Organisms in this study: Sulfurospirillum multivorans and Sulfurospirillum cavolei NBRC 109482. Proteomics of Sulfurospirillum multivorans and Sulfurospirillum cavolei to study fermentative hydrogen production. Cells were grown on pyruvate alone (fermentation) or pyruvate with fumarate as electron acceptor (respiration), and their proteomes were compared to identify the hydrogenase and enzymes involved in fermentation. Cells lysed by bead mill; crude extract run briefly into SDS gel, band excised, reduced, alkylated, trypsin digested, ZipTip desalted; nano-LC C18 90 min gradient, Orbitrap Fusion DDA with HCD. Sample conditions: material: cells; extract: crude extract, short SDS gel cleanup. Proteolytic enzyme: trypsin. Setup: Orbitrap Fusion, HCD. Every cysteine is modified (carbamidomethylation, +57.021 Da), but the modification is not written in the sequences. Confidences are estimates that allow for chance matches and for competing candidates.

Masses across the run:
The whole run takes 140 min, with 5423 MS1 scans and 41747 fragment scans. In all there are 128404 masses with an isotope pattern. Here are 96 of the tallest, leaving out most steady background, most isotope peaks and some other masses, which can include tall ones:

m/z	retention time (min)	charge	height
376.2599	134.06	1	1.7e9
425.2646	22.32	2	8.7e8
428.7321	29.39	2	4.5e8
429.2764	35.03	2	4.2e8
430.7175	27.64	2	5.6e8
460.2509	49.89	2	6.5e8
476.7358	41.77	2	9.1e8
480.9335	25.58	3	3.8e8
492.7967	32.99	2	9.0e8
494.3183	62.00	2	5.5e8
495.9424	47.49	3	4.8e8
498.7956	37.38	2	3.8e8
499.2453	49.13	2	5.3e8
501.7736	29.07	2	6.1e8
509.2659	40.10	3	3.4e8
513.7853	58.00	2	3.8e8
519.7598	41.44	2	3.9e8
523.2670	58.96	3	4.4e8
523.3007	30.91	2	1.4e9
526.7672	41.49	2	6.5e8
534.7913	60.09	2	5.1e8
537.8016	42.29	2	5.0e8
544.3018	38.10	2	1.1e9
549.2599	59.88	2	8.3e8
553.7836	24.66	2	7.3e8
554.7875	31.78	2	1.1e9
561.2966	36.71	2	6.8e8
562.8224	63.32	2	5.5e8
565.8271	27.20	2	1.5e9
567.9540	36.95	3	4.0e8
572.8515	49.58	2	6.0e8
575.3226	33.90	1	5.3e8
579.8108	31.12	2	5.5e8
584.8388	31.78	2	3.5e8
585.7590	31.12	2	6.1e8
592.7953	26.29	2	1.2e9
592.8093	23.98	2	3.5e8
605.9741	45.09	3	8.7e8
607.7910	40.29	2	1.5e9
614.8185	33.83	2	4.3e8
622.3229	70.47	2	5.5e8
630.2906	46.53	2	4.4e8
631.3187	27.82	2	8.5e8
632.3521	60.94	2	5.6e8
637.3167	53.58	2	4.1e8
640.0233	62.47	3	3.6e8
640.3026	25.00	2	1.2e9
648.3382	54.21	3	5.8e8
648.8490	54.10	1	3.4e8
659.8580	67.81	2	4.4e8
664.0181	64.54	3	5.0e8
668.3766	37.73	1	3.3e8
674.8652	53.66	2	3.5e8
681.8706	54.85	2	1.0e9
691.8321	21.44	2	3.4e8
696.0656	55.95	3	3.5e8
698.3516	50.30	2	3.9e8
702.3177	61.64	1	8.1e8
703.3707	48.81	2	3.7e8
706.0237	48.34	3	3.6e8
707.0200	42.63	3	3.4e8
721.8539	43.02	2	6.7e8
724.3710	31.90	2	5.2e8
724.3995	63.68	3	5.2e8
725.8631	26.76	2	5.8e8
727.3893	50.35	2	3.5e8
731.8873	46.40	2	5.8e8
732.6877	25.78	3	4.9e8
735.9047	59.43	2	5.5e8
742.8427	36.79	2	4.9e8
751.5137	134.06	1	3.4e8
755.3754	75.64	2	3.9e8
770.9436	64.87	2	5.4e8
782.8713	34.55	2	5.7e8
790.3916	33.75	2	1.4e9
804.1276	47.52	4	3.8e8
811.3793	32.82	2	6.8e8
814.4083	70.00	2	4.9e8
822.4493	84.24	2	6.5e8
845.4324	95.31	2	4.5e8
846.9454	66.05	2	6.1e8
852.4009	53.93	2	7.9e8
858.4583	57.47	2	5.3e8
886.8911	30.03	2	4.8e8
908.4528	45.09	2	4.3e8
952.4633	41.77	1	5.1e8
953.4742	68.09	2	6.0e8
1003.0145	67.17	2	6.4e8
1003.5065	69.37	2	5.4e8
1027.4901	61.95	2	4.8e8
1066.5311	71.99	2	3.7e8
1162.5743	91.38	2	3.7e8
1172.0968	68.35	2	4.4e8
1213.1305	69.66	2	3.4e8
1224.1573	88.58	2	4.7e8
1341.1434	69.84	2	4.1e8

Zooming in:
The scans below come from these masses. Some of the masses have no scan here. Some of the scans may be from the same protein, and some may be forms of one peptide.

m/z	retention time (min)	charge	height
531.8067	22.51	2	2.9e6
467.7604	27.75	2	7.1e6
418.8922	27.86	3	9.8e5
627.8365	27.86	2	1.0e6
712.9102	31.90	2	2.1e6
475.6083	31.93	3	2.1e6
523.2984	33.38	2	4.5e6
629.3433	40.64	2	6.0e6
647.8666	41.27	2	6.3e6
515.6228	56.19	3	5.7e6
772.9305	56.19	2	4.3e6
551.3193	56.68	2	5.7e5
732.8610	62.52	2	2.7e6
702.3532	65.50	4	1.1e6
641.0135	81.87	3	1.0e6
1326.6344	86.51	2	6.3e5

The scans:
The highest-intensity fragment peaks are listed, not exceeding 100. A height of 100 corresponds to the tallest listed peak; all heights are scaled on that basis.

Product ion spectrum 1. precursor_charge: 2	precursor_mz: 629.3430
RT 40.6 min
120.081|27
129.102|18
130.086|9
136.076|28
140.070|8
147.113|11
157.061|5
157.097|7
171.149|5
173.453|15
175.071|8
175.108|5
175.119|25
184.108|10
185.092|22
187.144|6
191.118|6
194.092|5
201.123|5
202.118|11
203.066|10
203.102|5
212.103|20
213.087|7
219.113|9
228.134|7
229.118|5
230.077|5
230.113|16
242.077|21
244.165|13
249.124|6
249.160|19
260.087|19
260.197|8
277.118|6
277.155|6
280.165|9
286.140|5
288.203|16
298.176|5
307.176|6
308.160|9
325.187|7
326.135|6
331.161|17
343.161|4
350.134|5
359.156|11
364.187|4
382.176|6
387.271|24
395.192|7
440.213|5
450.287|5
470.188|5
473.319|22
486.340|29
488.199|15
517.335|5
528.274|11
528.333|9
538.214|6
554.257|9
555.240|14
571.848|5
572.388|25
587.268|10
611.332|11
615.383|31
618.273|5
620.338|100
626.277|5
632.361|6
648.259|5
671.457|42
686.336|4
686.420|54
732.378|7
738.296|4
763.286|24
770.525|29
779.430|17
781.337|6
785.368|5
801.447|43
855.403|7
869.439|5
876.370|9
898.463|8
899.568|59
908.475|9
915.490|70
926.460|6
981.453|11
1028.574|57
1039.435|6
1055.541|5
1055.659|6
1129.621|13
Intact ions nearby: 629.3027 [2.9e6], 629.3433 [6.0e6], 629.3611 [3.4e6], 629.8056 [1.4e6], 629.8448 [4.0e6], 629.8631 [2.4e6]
Peak labels: 175.119 y1 | 201.123 internal EV-CO | 202.118 a2 | 212.103 b2-H2O | 213.087 b2-NH3 | 228.134 internal LN | 229.118 internal EV | 230.077 internal ND | 230.113 b2 | 288.203 y2 | 325.187 b3-H2O | 343.161 internal LND | 387.271 y3 | 440.213 b4-NH3 | 486.340 y4 | 554.257 b5-H2O | 555.240 b5-NH3 | 615.383 y5 | 620.338 precursor-H2O 2+ | 626.277 b6-NH3 | 686.420 y6 | 801.447 y7 | 898.463 y8-NH3 | 915.490 y8 | 1028.574 y9 | 1129.621 y10
Candidate: QTLNDAEVVIR (confidence 99%)
Probable second peptide in the scan: SDFEFDKELK, charge 2, m/z 629.30; its peaks: 147.113 y1 | 203.066 b2 | 260.197 y2 | 350.134 b3 | 517.335 y4 | 632.361 y5 | 779.430 y6 | 908.475 y7 | 1055.541 y8

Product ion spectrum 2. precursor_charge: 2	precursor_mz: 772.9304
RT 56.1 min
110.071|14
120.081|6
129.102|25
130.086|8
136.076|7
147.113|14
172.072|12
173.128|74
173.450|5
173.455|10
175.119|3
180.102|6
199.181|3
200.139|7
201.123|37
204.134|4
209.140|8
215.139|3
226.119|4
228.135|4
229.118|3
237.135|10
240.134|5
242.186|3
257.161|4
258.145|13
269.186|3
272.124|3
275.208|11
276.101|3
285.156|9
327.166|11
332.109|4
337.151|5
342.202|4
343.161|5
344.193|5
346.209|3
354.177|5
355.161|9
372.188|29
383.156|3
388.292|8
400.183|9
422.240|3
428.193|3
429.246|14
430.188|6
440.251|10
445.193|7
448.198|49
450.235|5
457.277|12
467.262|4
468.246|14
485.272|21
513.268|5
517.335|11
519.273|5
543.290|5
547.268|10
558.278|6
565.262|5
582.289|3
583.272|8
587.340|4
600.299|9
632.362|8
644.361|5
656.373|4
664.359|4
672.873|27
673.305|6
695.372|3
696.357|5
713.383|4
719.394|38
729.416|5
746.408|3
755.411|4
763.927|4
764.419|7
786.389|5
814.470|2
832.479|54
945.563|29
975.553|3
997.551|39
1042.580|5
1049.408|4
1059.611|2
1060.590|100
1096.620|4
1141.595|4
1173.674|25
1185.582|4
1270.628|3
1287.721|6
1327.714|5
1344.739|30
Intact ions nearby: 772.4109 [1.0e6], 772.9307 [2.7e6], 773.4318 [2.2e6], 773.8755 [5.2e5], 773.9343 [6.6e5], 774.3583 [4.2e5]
Peak labels: 129.102 y1-H2O | 130.086 y1-NH3 | 147.113 y1 | 172.072 internal GN | 173.128 a2 | 200.139 internal NI-CO | 201.123 b2 | 228.135 internal NI | 229.118 internal ID | 240.134 b3-H2O | 242.186 internal LK | 258.145 b3 | 275.208 y2 | 285.156 internal LGN | 332.109 internal SDE | 342.202 internal IDI | 343.161 internal NID | 344.193 a4 | 354.177 b4-H2O | 355.161 b4-NH3 | 372.188 b4 | 388.292 y3 | 400.183 internal GNID | 445.193 internal LSDE | 457.277 a5 | 467.262 b5-H2O | 468.246 b5-NH3 | 485.272 b5 | 517.335 y4 | 582.289 b6-H2O | 583.272 b6-NH3 | 587.340 y10 2+ | 600.299 b6 | 632.362 y5 | 644.361 y11 2+ | 664.359 y12-NH3 2+ | 672.873 y12 2+ | 695.372 b7-H2O | 696.357 b7-NH3 | 713.383 b7 | 719.394 y6 | 729.416 y13 2+ | 763.927 precursor-H2O 2+ | 764.419 precursor-NH3 2+ | 814.470 y7-H2O | 832.479 y7 | 945.563 y8 | 1042.580 y9-H2O | 1060.590 y9 | 1173.674 y10 | 1287.721 y11 | 1327.714 y12-NH3 | 1344.739 y12
Candidate: SLGNIDILSDELKK (confidence 99%)

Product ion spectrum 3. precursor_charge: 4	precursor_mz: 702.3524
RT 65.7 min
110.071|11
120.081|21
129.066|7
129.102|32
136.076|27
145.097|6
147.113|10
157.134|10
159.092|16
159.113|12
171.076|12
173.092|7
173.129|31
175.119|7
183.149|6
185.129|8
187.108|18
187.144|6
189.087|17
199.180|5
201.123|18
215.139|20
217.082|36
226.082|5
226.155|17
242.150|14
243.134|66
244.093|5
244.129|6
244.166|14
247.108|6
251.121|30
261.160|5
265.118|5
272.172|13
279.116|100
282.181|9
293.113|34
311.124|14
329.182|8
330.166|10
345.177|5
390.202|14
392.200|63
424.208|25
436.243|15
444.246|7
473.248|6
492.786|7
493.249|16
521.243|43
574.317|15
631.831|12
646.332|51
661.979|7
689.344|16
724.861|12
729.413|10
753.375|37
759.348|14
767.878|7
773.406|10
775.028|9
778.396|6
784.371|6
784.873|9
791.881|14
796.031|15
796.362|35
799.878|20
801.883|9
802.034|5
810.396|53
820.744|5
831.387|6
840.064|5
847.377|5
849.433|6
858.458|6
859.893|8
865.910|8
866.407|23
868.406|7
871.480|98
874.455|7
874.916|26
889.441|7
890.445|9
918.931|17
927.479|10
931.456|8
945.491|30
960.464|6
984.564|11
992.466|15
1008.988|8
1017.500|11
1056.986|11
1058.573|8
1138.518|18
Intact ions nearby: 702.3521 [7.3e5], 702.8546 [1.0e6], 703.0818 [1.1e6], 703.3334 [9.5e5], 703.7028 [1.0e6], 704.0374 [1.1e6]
Peak labels: 136.076 imm Y | 175.119 y1 | 189.087 a2 | 217.082 b2 | 244.093 internal GAD | 272.172 y2 | 330.166 b3 | 345.177 internal TDK | 436.243 y7 2+ | 444.246 internal TDKV | 473.248 b9 2+ | 492.786 y8 2+ | 574.317 y9 2+ | 631.831 y10 2+ | 646.332 y5 | 689.344 y11 2+ | 724.861 y12 2+ | 753.375 y13 2+ | 773.406 b7 | 801.883 y14-NH3 2+ | 810.396 y14 2+ | 865.910 y15-H2O 2+ | 866.407 y15-NH3 2+ | 871.480 y7 | 874.455 b8 | 874.916 y15 2+ | 927.479 b9-H2O | 931.456 y16 2+ | 945.491 b9 | 984.564 y8 | 1008.988 y18-NH3 2+ | 1017.500 y18 2+ | 1058.573 b10
Candidate: TDITDKVTALENGADDYLPKPYNPR (confidence 99%)

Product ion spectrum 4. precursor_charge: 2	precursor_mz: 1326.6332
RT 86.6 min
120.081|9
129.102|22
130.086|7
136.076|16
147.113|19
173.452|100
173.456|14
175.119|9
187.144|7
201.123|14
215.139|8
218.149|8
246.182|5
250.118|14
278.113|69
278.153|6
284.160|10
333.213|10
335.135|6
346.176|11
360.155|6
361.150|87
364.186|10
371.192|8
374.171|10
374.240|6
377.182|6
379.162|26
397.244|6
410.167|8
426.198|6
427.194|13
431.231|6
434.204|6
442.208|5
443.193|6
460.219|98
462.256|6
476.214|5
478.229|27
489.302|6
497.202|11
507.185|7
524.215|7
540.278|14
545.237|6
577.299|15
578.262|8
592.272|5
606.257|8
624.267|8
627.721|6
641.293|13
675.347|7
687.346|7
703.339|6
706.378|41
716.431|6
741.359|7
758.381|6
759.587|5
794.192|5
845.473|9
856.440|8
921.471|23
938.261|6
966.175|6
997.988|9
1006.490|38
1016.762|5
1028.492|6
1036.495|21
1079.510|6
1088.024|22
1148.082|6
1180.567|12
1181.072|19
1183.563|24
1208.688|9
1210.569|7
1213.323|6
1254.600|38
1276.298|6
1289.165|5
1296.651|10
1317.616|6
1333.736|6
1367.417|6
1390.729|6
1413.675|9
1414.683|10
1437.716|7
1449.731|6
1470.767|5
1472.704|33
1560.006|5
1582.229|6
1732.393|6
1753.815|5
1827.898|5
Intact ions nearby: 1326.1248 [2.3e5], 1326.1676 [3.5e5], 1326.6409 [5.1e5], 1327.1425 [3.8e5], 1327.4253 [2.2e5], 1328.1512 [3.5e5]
Peak labels: 120.081 imm F | 129.102 y1-H2O | 130.086 y1-NH3 | 136.076 imm Y | 147.113 y1 | 201.123 internal TV | 246.182 y2 | 250.118 a2 | 278.113 b2 | 333.213 y3 | 346.176 internal TPF | 361.150 b3-H2O | 364.186 internal YTV | 374.171 internal PFE | 379.162 b3 | 427.194 internal PSGAN | 460.219 b4-H2O | 462.256 y4 | 478.229 b4 | 540.278 internal PSGANI | 624.267 b5-NH3 | 641.293 b5 | 706.378 y6 | 921.471 y8 | 1006.490 y19 2+ | 1036.495 y9 | 1079.510 y20-NH3 2+ | 1088.024 y20 2+ | 1180.567 b11 | 1183.563 y10 | 1254.600 y11 | 1472.704 y13 | 1827.898 y17
Candidate: NYTVYPSGANIFAAFDNTPFESVK (confidence 99%)

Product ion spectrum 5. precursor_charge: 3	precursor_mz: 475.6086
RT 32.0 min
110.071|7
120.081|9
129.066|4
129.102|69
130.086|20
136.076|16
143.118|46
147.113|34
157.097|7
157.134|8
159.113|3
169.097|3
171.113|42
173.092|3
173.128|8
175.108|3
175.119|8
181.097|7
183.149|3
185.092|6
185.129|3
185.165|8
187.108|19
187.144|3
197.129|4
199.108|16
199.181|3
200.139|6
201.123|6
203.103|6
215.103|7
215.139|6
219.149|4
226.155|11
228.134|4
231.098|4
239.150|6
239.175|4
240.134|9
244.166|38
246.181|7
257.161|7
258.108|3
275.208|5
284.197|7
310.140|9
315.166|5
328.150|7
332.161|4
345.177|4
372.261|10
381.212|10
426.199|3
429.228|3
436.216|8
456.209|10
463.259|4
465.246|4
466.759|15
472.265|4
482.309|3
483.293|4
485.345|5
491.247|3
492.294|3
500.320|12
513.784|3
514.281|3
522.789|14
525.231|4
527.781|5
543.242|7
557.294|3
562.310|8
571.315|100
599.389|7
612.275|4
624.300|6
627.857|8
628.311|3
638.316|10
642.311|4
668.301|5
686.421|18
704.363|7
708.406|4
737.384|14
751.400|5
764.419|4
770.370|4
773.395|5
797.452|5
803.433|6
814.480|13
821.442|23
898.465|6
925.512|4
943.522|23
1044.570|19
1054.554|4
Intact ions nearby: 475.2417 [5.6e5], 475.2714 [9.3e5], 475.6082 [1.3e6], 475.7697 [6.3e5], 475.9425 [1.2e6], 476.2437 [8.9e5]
Peak labels: 129.102 y1-H2O | 130.086 y1-NH3 | 143.118 a2 | 147.113 y1 | 159.113 internal SV-CO | 169.097 internal SV-H2O | 171.113 b2 | 181.097 internal PT-H2O | 187.108 internal SV | 199.108 internal PT | 200.139 internal VQ-CO | 203.103 internal TE-CO | 226.155 y2-H2O | 228.134 internal VQ | 231.098 internal TE | 244.166 y2 | 257.161 internal QK | 258.108 internal EQ | 284.197 b3 | 310.140 internal PTE-H2O | 315.166 internal QSV | 328.150 internal PTE | 372.261 y3 | 381.212 y10 3+ | 456.209 internal PTEQ | 463.259 y8-H2O 2+ | 472.265 y8 2+ | 482.309 y4-H2O | 483.293 y4-NH3 | 500.320 y4 | 513.784 y9-H2O 2+ | 514.281 y9-NH3 2+ | 522.789 y9 2+ | 543.242 internal PTEQS | 562.310 y10-H2O 2+ | 571.315 y10 2+ | 599.389 y5 | 627.857 y11 2+ | 642.311 internal PTEQSV | 686.421 y6 | 797.452 y7-NH3 | 814.480 y7 | 943.522 y8 | 1044.570 y9
Candidate: GLIPTEQSVQKPK (confidence 99%)

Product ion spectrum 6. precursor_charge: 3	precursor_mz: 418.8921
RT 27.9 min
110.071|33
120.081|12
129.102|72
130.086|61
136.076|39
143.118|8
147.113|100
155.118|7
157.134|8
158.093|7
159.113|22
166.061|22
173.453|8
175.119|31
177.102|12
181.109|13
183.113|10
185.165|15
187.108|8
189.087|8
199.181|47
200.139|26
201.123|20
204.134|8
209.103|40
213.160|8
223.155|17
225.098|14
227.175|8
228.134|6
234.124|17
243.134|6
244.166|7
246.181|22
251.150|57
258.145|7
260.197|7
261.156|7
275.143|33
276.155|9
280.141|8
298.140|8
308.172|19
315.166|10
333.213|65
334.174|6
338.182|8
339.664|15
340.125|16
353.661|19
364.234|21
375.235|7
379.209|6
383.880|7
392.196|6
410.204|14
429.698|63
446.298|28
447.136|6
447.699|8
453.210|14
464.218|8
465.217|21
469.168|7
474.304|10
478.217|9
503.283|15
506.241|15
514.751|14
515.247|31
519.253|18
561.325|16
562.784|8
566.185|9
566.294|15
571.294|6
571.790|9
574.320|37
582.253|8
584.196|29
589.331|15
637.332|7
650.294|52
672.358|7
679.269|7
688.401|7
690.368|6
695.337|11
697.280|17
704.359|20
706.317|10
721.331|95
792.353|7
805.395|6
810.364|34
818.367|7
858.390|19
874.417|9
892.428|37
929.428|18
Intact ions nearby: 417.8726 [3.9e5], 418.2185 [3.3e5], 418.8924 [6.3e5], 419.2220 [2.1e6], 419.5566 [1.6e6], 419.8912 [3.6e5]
Peak labels: 110.071 imm H | 158.093 y1-NH3 | 175.119 y1 | 199.181 a2 | 227.175 b2 | 280.141 internal AHA | 308.172 internal VAH | 379.209 internal VAHA | 429.698 y7 2+ | 465.217 y8 2+ | 506.241 y9-NH3 2+ | 514.751 y9 2+ | 519.253 y4 | 562.784 y10-NH3 2+ | 571.294 y10 2+ | 650.294 y5 | 721.331 y6 | 858.390 y7 | 929.428 y8
Candidate: IIVAHAMSQER (confidence 99%)

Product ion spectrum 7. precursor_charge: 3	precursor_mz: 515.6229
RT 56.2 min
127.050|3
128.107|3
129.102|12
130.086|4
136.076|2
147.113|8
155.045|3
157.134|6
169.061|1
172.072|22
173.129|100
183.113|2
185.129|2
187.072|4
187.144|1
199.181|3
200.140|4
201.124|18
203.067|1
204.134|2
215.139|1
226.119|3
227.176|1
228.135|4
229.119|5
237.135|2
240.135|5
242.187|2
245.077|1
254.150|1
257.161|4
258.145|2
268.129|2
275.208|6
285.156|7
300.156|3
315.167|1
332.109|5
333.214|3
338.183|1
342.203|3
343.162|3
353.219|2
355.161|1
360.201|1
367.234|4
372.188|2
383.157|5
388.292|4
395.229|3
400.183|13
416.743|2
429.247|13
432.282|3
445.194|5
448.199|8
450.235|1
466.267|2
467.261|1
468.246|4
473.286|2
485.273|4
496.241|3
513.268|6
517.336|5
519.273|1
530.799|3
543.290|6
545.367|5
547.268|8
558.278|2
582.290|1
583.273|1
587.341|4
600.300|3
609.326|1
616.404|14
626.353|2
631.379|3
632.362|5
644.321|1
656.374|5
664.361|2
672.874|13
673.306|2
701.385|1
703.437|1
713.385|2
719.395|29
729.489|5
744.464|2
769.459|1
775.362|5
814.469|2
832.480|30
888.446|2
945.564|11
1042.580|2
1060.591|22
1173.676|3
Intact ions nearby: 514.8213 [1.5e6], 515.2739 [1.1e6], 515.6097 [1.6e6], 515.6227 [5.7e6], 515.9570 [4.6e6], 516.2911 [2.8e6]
Same neutral mass as scan 2, at another charge and at about the same time. The peaks in common include that scan's y5, y6, y7, y8, y9, y10, y10 2+ and y12 2+.
Peak labels: 129.102 y1-H2O | 130.086 y1-NH3 | 147.113 y1 | 172.072 internal GN | 173.129 a2 | 183.113 b2-H2O | 199.181 internal IL-CO | 200.140 internal NI-CO | 201.124 b2 | 203.067 internal SD | 227.176 internal IL | 228.135 internal NI | 229.119 internal ID | 240.135 b3-H2O | 242.187 internal LK | 245.077 internal DE | 258.145 b3 | 275.208 y2 | 285.156 internal LGN | 332.109 internal SDE | 342.203 internal IDI | 343.162 internal NID | 355.161 b4-NH3 | 360.201 y6 2+ | 372.188 b4 | 388.292 y3 | 400.183 internal GNID | 416.743 y7 2+ | 445.194 internal LSDE | 467.261 b5-H2O | 468.246 b5-NH3 | 473.286 y8 2+ | 485.273 b5 | 517.336 y4 | 530.799 y9 2+ | 582.290 b6-H2O | 583.273 b6-NH3 | 587.341 y10 2+ | 600.300 b6 | 632.362 y5 | 664.361 y12-NH3 2+ | 672.874 y12 2+ | 701.385 y6-H2O | 713.385 b7 | 719.395 y6 | 814.469 y7-H2O | 832.480 y7 | 945.564 y8 | 1042.580 y9-H2O | 1060.591 y9 | 1173.676 y10
Candidate: SLGNIDILSDELKK (confidence 99%)

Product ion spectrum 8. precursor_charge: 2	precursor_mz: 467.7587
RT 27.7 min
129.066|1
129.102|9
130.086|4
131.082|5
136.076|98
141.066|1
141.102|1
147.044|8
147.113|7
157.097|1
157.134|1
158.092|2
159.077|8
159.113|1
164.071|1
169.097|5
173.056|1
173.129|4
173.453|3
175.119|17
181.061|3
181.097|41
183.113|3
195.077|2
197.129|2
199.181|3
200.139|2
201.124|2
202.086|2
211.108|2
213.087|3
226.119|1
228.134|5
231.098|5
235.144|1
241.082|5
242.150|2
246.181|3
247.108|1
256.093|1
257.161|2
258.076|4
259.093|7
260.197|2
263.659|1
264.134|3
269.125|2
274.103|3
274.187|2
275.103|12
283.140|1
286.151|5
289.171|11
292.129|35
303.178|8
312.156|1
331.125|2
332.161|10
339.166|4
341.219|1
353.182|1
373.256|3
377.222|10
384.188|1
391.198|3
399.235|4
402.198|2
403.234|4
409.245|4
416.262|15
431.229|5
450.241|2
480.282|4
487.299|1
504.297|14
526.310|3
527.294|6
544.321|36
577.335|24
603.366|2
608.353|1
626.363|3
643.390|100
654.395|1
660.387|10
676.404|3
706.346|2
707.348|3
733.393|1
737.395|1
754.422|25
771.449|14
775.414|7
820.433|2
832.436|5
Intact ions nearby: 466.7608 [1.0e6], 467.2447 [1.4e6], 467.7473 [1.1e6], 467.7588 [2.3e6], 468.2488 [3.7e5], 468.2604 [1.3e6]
Peak labels: 136.076 imm Y | 158.092 y1-NH3 | 175.119 y1 | 200.139 internal QV-CO | 228.134 internal QV | 242.150 internal QL | 264.134 a2 | 275.103 b2-NH3 | 286.151 y2-NH3 | 292.129 b2 | 303.178 y2 | 341.219 internal VQL | 391.198 b3 | 399.235 y3-NH3 | 416.262 y3 | 526.310 y4-H2O | 527.294 y4-NH3 | 544.321 y4 | 626.363 y5-NH3 | 643.390 y5 | 754.422 y6-NH3 | 771.449 y6
Candidate: YQVQLQR (confidence 99%)

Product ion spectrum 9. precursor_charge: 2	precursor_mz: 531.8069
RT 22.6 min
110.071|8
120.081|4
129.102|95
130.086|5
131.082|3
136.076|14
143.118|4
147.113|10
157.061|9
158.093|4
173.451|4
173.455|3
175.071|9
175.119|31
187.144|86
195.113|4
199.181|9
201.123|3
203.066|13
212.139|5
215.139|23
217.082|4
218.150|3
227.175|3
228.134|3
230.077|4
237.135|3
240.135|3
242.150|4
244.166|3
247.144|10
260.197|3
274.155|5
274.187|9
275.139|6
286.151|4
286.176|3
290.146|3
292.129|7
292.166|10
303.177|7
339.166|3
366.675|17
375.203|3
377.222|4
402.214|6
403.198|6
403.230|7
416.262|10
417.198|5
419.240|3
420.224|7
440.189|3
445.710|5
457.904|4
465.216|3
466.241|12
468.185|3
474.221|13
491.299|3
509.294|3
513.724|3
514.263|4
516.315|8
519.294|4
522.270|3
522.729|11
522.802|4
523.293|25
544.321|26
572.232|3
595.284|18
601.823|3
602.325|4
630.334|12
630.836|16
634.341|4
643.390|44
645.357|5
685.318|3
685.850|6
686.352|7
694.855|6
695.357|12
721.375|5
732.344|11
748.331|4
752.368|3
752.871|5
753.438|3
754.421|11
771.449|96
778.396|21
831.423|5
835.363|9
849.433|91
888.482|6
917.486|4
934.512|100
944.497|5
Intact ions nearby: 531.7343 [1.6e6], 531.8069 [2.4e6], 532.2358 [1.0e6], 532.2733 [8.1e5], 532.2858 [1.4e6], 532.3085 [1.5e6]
Against scan 8, the neutral mass is about 128.10 Da heavier. Recurring here: scan 8's y1, y2, y3, y4, y5 and y6. Shifted by that mass: scan 8's b2 to 420.224 (b3 here), b3 to 519.294 (b4 here).
Peak labels: 136.076 imm Y | 158.093 y1-NH3 | 175.119 y1 | 274.155 b2-H2O | 275.139 b2-NH3 | 286.151 y2-NH3 | 292.166 b2 | 303.177 y2 | 402.214 b3-H2O | 403.198 b3-NH3 | 416.262 y3 | 420.224 b3 | 491.299 a4 | 519.294 b4 | 522.802 precursor-H2O 2+ | 523.293 precursor-NH3 2+ | 544.321 y4 | 643.390 y5 | 754.421 y6-NH3 | 771.449 y6 | 917.486 y7-NH3 | 934.512 y7
Candidate: KYQVQLQR (confidence 99%)

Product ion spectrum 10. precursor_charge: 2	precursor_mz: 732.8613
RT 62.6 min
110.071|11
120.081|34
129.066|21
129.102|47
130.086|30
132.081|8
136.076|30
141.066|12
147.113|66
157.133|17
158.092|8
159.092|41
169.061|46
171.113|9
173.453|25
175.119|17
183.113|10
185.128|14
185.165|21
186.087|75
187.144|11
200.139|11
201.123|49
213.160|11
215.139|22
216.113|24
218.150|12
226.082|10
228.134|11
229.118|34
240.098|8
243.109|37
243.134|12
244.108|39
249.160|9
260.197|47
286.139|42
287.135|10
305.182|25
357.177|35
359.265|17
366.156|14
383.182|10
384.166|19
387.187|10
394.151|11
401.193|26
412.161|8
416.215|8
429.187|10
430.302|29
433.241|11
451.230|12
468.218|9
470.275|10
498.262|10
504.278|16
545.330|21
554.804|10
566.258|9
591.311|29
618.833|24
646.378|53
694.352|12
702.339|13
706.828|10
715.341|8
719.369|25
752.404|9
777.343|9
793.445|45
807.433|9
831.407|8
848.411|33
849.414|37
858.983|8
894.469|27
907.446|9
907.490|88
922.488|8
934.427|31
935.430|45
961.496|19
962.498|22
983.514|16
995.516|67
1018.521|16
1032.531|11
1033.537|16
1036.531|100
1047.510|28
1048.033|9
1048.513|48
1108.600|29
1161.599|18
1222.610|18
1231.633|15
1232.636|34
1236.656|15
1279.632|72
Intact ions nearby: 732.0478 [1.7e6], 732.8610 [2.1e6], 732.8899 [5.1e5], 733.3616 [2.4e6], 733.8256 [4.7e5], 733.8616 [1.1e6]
Peak labels: 120.081 imm F | 129.102 y1-H2O | 130.086 y1-NH3 | 147.113 y1 | 158.092 a2 | 159.092 imm W | 169.061 b2-NH3 | 186.087 b2 | 226.082 b3-NH3 | 243.109 b3 | 260.197 y2 | 286.139 internal DAV | 359.265 y3 | 387.187 internal TDAV | 401.193 a4 | 412.161 b4-NH3 | 429.187 b4 | 430.302 y4 | 545.330 y5 | 646.378 y6 | 793.445 y7 | 907.490 y8 | 1018.521 y9-H2O | 1036.531 y9 | 1222.610 y10 | 1279.632 y11
Candidate: GQGWENFTDAVIK (confidence 99%)
Probable second peptide in the scan: VEDATRFDILALEQSAQSAK, charge 3, m/z 731.38; its peaks: 218.150 y2 | 229.118 b2 | 305.182 y3 | 433.241 y4 | 504.278 y5 | 591.311 y6 | 719.369 y7 | 848.411 y8 | 934.427 b8 | 961.496 y9 | 1032.531 y10 | 1047.510 b9 | 1231.633 b11

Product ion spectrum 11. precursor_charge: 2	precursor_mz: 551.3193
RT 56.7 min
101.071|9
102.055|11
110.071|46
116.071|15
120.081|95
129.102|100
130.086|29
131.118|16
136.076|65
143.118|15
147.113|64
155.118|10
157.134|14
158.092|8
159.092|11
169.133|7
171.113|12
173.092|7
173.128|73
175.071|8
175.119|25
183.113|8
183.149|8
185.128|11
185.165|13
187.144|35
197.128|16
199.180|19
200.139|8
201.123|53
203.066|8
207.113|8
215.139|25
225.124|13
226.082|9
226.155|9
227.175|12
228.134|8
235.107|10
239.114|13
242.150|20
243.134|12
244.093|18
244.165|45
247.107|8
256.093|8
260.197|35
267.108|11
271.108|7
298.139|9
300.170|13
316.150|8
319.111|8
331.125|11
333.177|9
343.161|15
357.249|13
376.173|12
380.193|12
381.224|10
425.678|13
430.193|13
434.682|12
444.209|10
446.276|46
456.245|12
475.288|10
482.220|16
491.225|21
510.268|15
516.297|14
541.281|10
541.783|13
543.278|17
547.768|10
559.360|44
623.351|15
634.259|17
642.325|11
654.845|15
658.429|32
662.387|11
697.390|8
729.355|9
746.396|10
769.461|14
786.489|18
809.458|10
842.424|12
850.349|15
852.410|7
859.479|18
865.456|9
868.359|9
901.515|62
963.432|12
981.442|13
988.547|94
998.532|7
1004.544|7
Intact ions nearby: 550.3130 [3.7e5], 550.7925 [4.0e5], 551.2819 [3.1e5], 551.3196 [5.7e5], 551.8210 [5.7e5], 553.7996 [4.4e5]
Peak labels: 101.071 imm Q | 129.102 y1-H2O | 130.086 y1-NH3 | 147.113 y1 | 159.092 imm W | 173.128 a2 | 183.113 b2-H2O | 201.123 b2 | 260.197 y2 | 298.139 b3-H2O | 316.150 b3 | 331.125 internal SDQ | 343.161 internal DQV | 430.193 internal SDQV | 444.209 b4 | 446.276 y3 | 456.245 internal DQVL | 543.278 b5 | 559.360 y4 | 658.429 y5 | 769.461 y6-NH3 | 786.489 y6 | 901.515 y7 | 988.547 y8
Candidate: LSDQVLWLK (confidence 99%)

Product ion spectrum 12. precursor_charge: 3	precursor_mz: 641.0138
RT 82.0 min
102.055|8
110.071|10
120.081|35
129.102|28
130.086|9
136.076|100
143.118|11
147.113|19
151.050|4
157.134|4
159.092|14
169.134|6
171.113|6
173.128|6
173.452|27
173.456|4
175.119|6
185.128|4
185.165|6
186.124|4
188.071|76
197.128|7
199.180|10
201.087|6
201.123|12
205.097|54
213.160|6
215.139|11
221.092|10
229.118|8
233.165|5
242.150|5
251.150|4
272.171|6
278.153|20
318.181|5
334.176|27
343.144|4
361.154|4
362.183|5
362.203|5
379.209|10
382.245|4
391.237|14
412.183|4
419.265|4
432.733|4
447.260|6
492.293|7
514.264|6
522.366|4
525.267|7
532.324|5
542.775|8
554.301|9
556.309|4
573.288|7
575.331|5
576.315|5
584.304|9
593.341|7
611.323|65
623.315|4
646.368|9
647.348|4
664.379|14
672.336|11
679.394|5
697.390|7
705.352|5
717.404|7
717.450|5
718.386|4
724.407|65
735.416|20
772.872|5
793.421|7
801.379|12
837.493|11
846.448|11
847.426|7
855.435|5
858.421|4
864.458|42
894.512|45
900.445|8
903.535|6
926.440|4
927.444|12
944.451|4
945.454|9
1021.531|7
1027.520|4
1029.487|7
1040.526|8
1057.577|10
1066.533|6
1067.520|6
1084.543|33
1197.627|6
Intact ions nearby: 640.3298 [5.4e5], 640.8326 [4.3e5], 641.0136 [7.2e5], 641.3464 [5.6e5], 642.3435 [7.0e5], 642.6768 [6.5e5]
Peak labels: 102.055 imm E | 110.071 imm H | 129.102 y1-H2O | 130.086 y1-NH3 | 136.076 imm Y | 143.118 internal GI-CO | 147.113 y1 | 171.113 internal GI | 197.128 internal LT-H2O | 201.087 internal AE | 215.139 internal LT | 221.092 internal YG | 242.150 b2 | 251.150 internal LH | 278.153 y2 | 334.176 internal YGI | 362.183 b3-NH3 | 379.209 b3 | 391.237 y3 | 432.733 b8 2+ | 447.260 internal YGIL | 492.293 b4 | 514.264 b9 2+ | 542.775 b10 2+ | 554.301 y4 | 575.331 b5-H2O | 576.315 b5-NH3 | 593.341 b5 | 611.323 y5 | 646.368 b6-H2O | 647.348 b6-NH3 | 664.379 b6 | 717.404 b7-H2O | 718.386 b7-NH3 | 724.407 y6 | 735.416 b7 | 837.493 y7 | 846.448 b8-H2O | 847.426 b8-NH3 | 864.458 b8 | 894.512 y8 | 1027.520 b9 | 1057.577 y9 | 1066.533 b10-H2O | 1067.520 b10-NH3 | 1084.543 b10 | 1197.627 b11
Candidate: QLHLTAAEYGILGYLMK (confidence 99%)

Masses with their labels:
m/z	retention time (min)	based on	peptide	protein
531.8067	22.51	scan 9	KYQVQLQR	Uncharacterized protein (A0AA86DXQ7)
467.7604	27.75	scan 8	YQVQLQR	Uncharacterized protein (A0AA86DXQ7)
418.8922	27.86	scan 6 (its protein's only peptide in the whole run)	IIVAHAMSQER	Nuclease (A0AA86AKR8) (rests on one peptide)
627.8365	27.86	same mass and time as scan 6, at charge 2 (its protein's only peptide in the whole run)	IIVAHAMSQER	Nuclease (A0AA86AKR8) (rests on one peptide)
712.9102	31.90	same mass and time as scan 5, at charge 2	GLIPTEQSVQKPK	Two-component regulator (A0AA86AM48)
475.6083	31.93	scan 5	GLIPTEQSVQKPK	Two-component regulator (A0AA86AM48)
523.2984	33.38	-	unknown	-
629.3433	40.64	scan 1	QTLNDAEVVIR	Uncharacterized protein (A0AA86DXQ7)
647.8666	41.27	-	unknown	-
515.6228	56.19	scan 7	SLGNIDILSDELKK	Uncharacterized protein (A0AA86DXQ7)
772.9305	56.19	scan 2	SLGNIDILSDELKK	Uncharacterized protein (A0AA86DXQ7)
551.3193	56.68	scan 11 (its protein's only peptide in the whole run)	LSDQVLWLK	Molybdenum transport ATP-binding protein ModC (A0AA86ARB5) (rests on one peptide)
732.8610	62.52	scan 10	GQGWENFTDAVIK	ung
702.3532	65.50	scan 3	TDITDKVTALENGADDYLPKPYNPR	Two-component regulator (A0AA86AM48)
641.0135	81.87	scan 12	QLHLTAAEYGILGYLMK	Two-component regulator (A0AA86AM48)
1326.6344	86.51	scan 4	NYTVYPSGANIFAAFDNTPFESVK	ung

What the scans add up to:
- Scans 1, 2, 7, 8 and 9: 4 peptides of Uncharacterized protein (SMUL_1057, A0AA86DXQ7). These scans cover residues 41-73 of its 110 residues.
- Scans 3, 5 and 12: 3 peptides of Two-component regulator (SMUL_1966, A0AA86AM48). These scans cover residues 82-106, 121-133 and 150-166 of its 226 residues.
- Scans 4 and 10: 2 peptides of Uracil-DNA glycosylase (ung, A0AA86AIR1). These scans cover residues 36-59 and 139-151 of its 224 residues.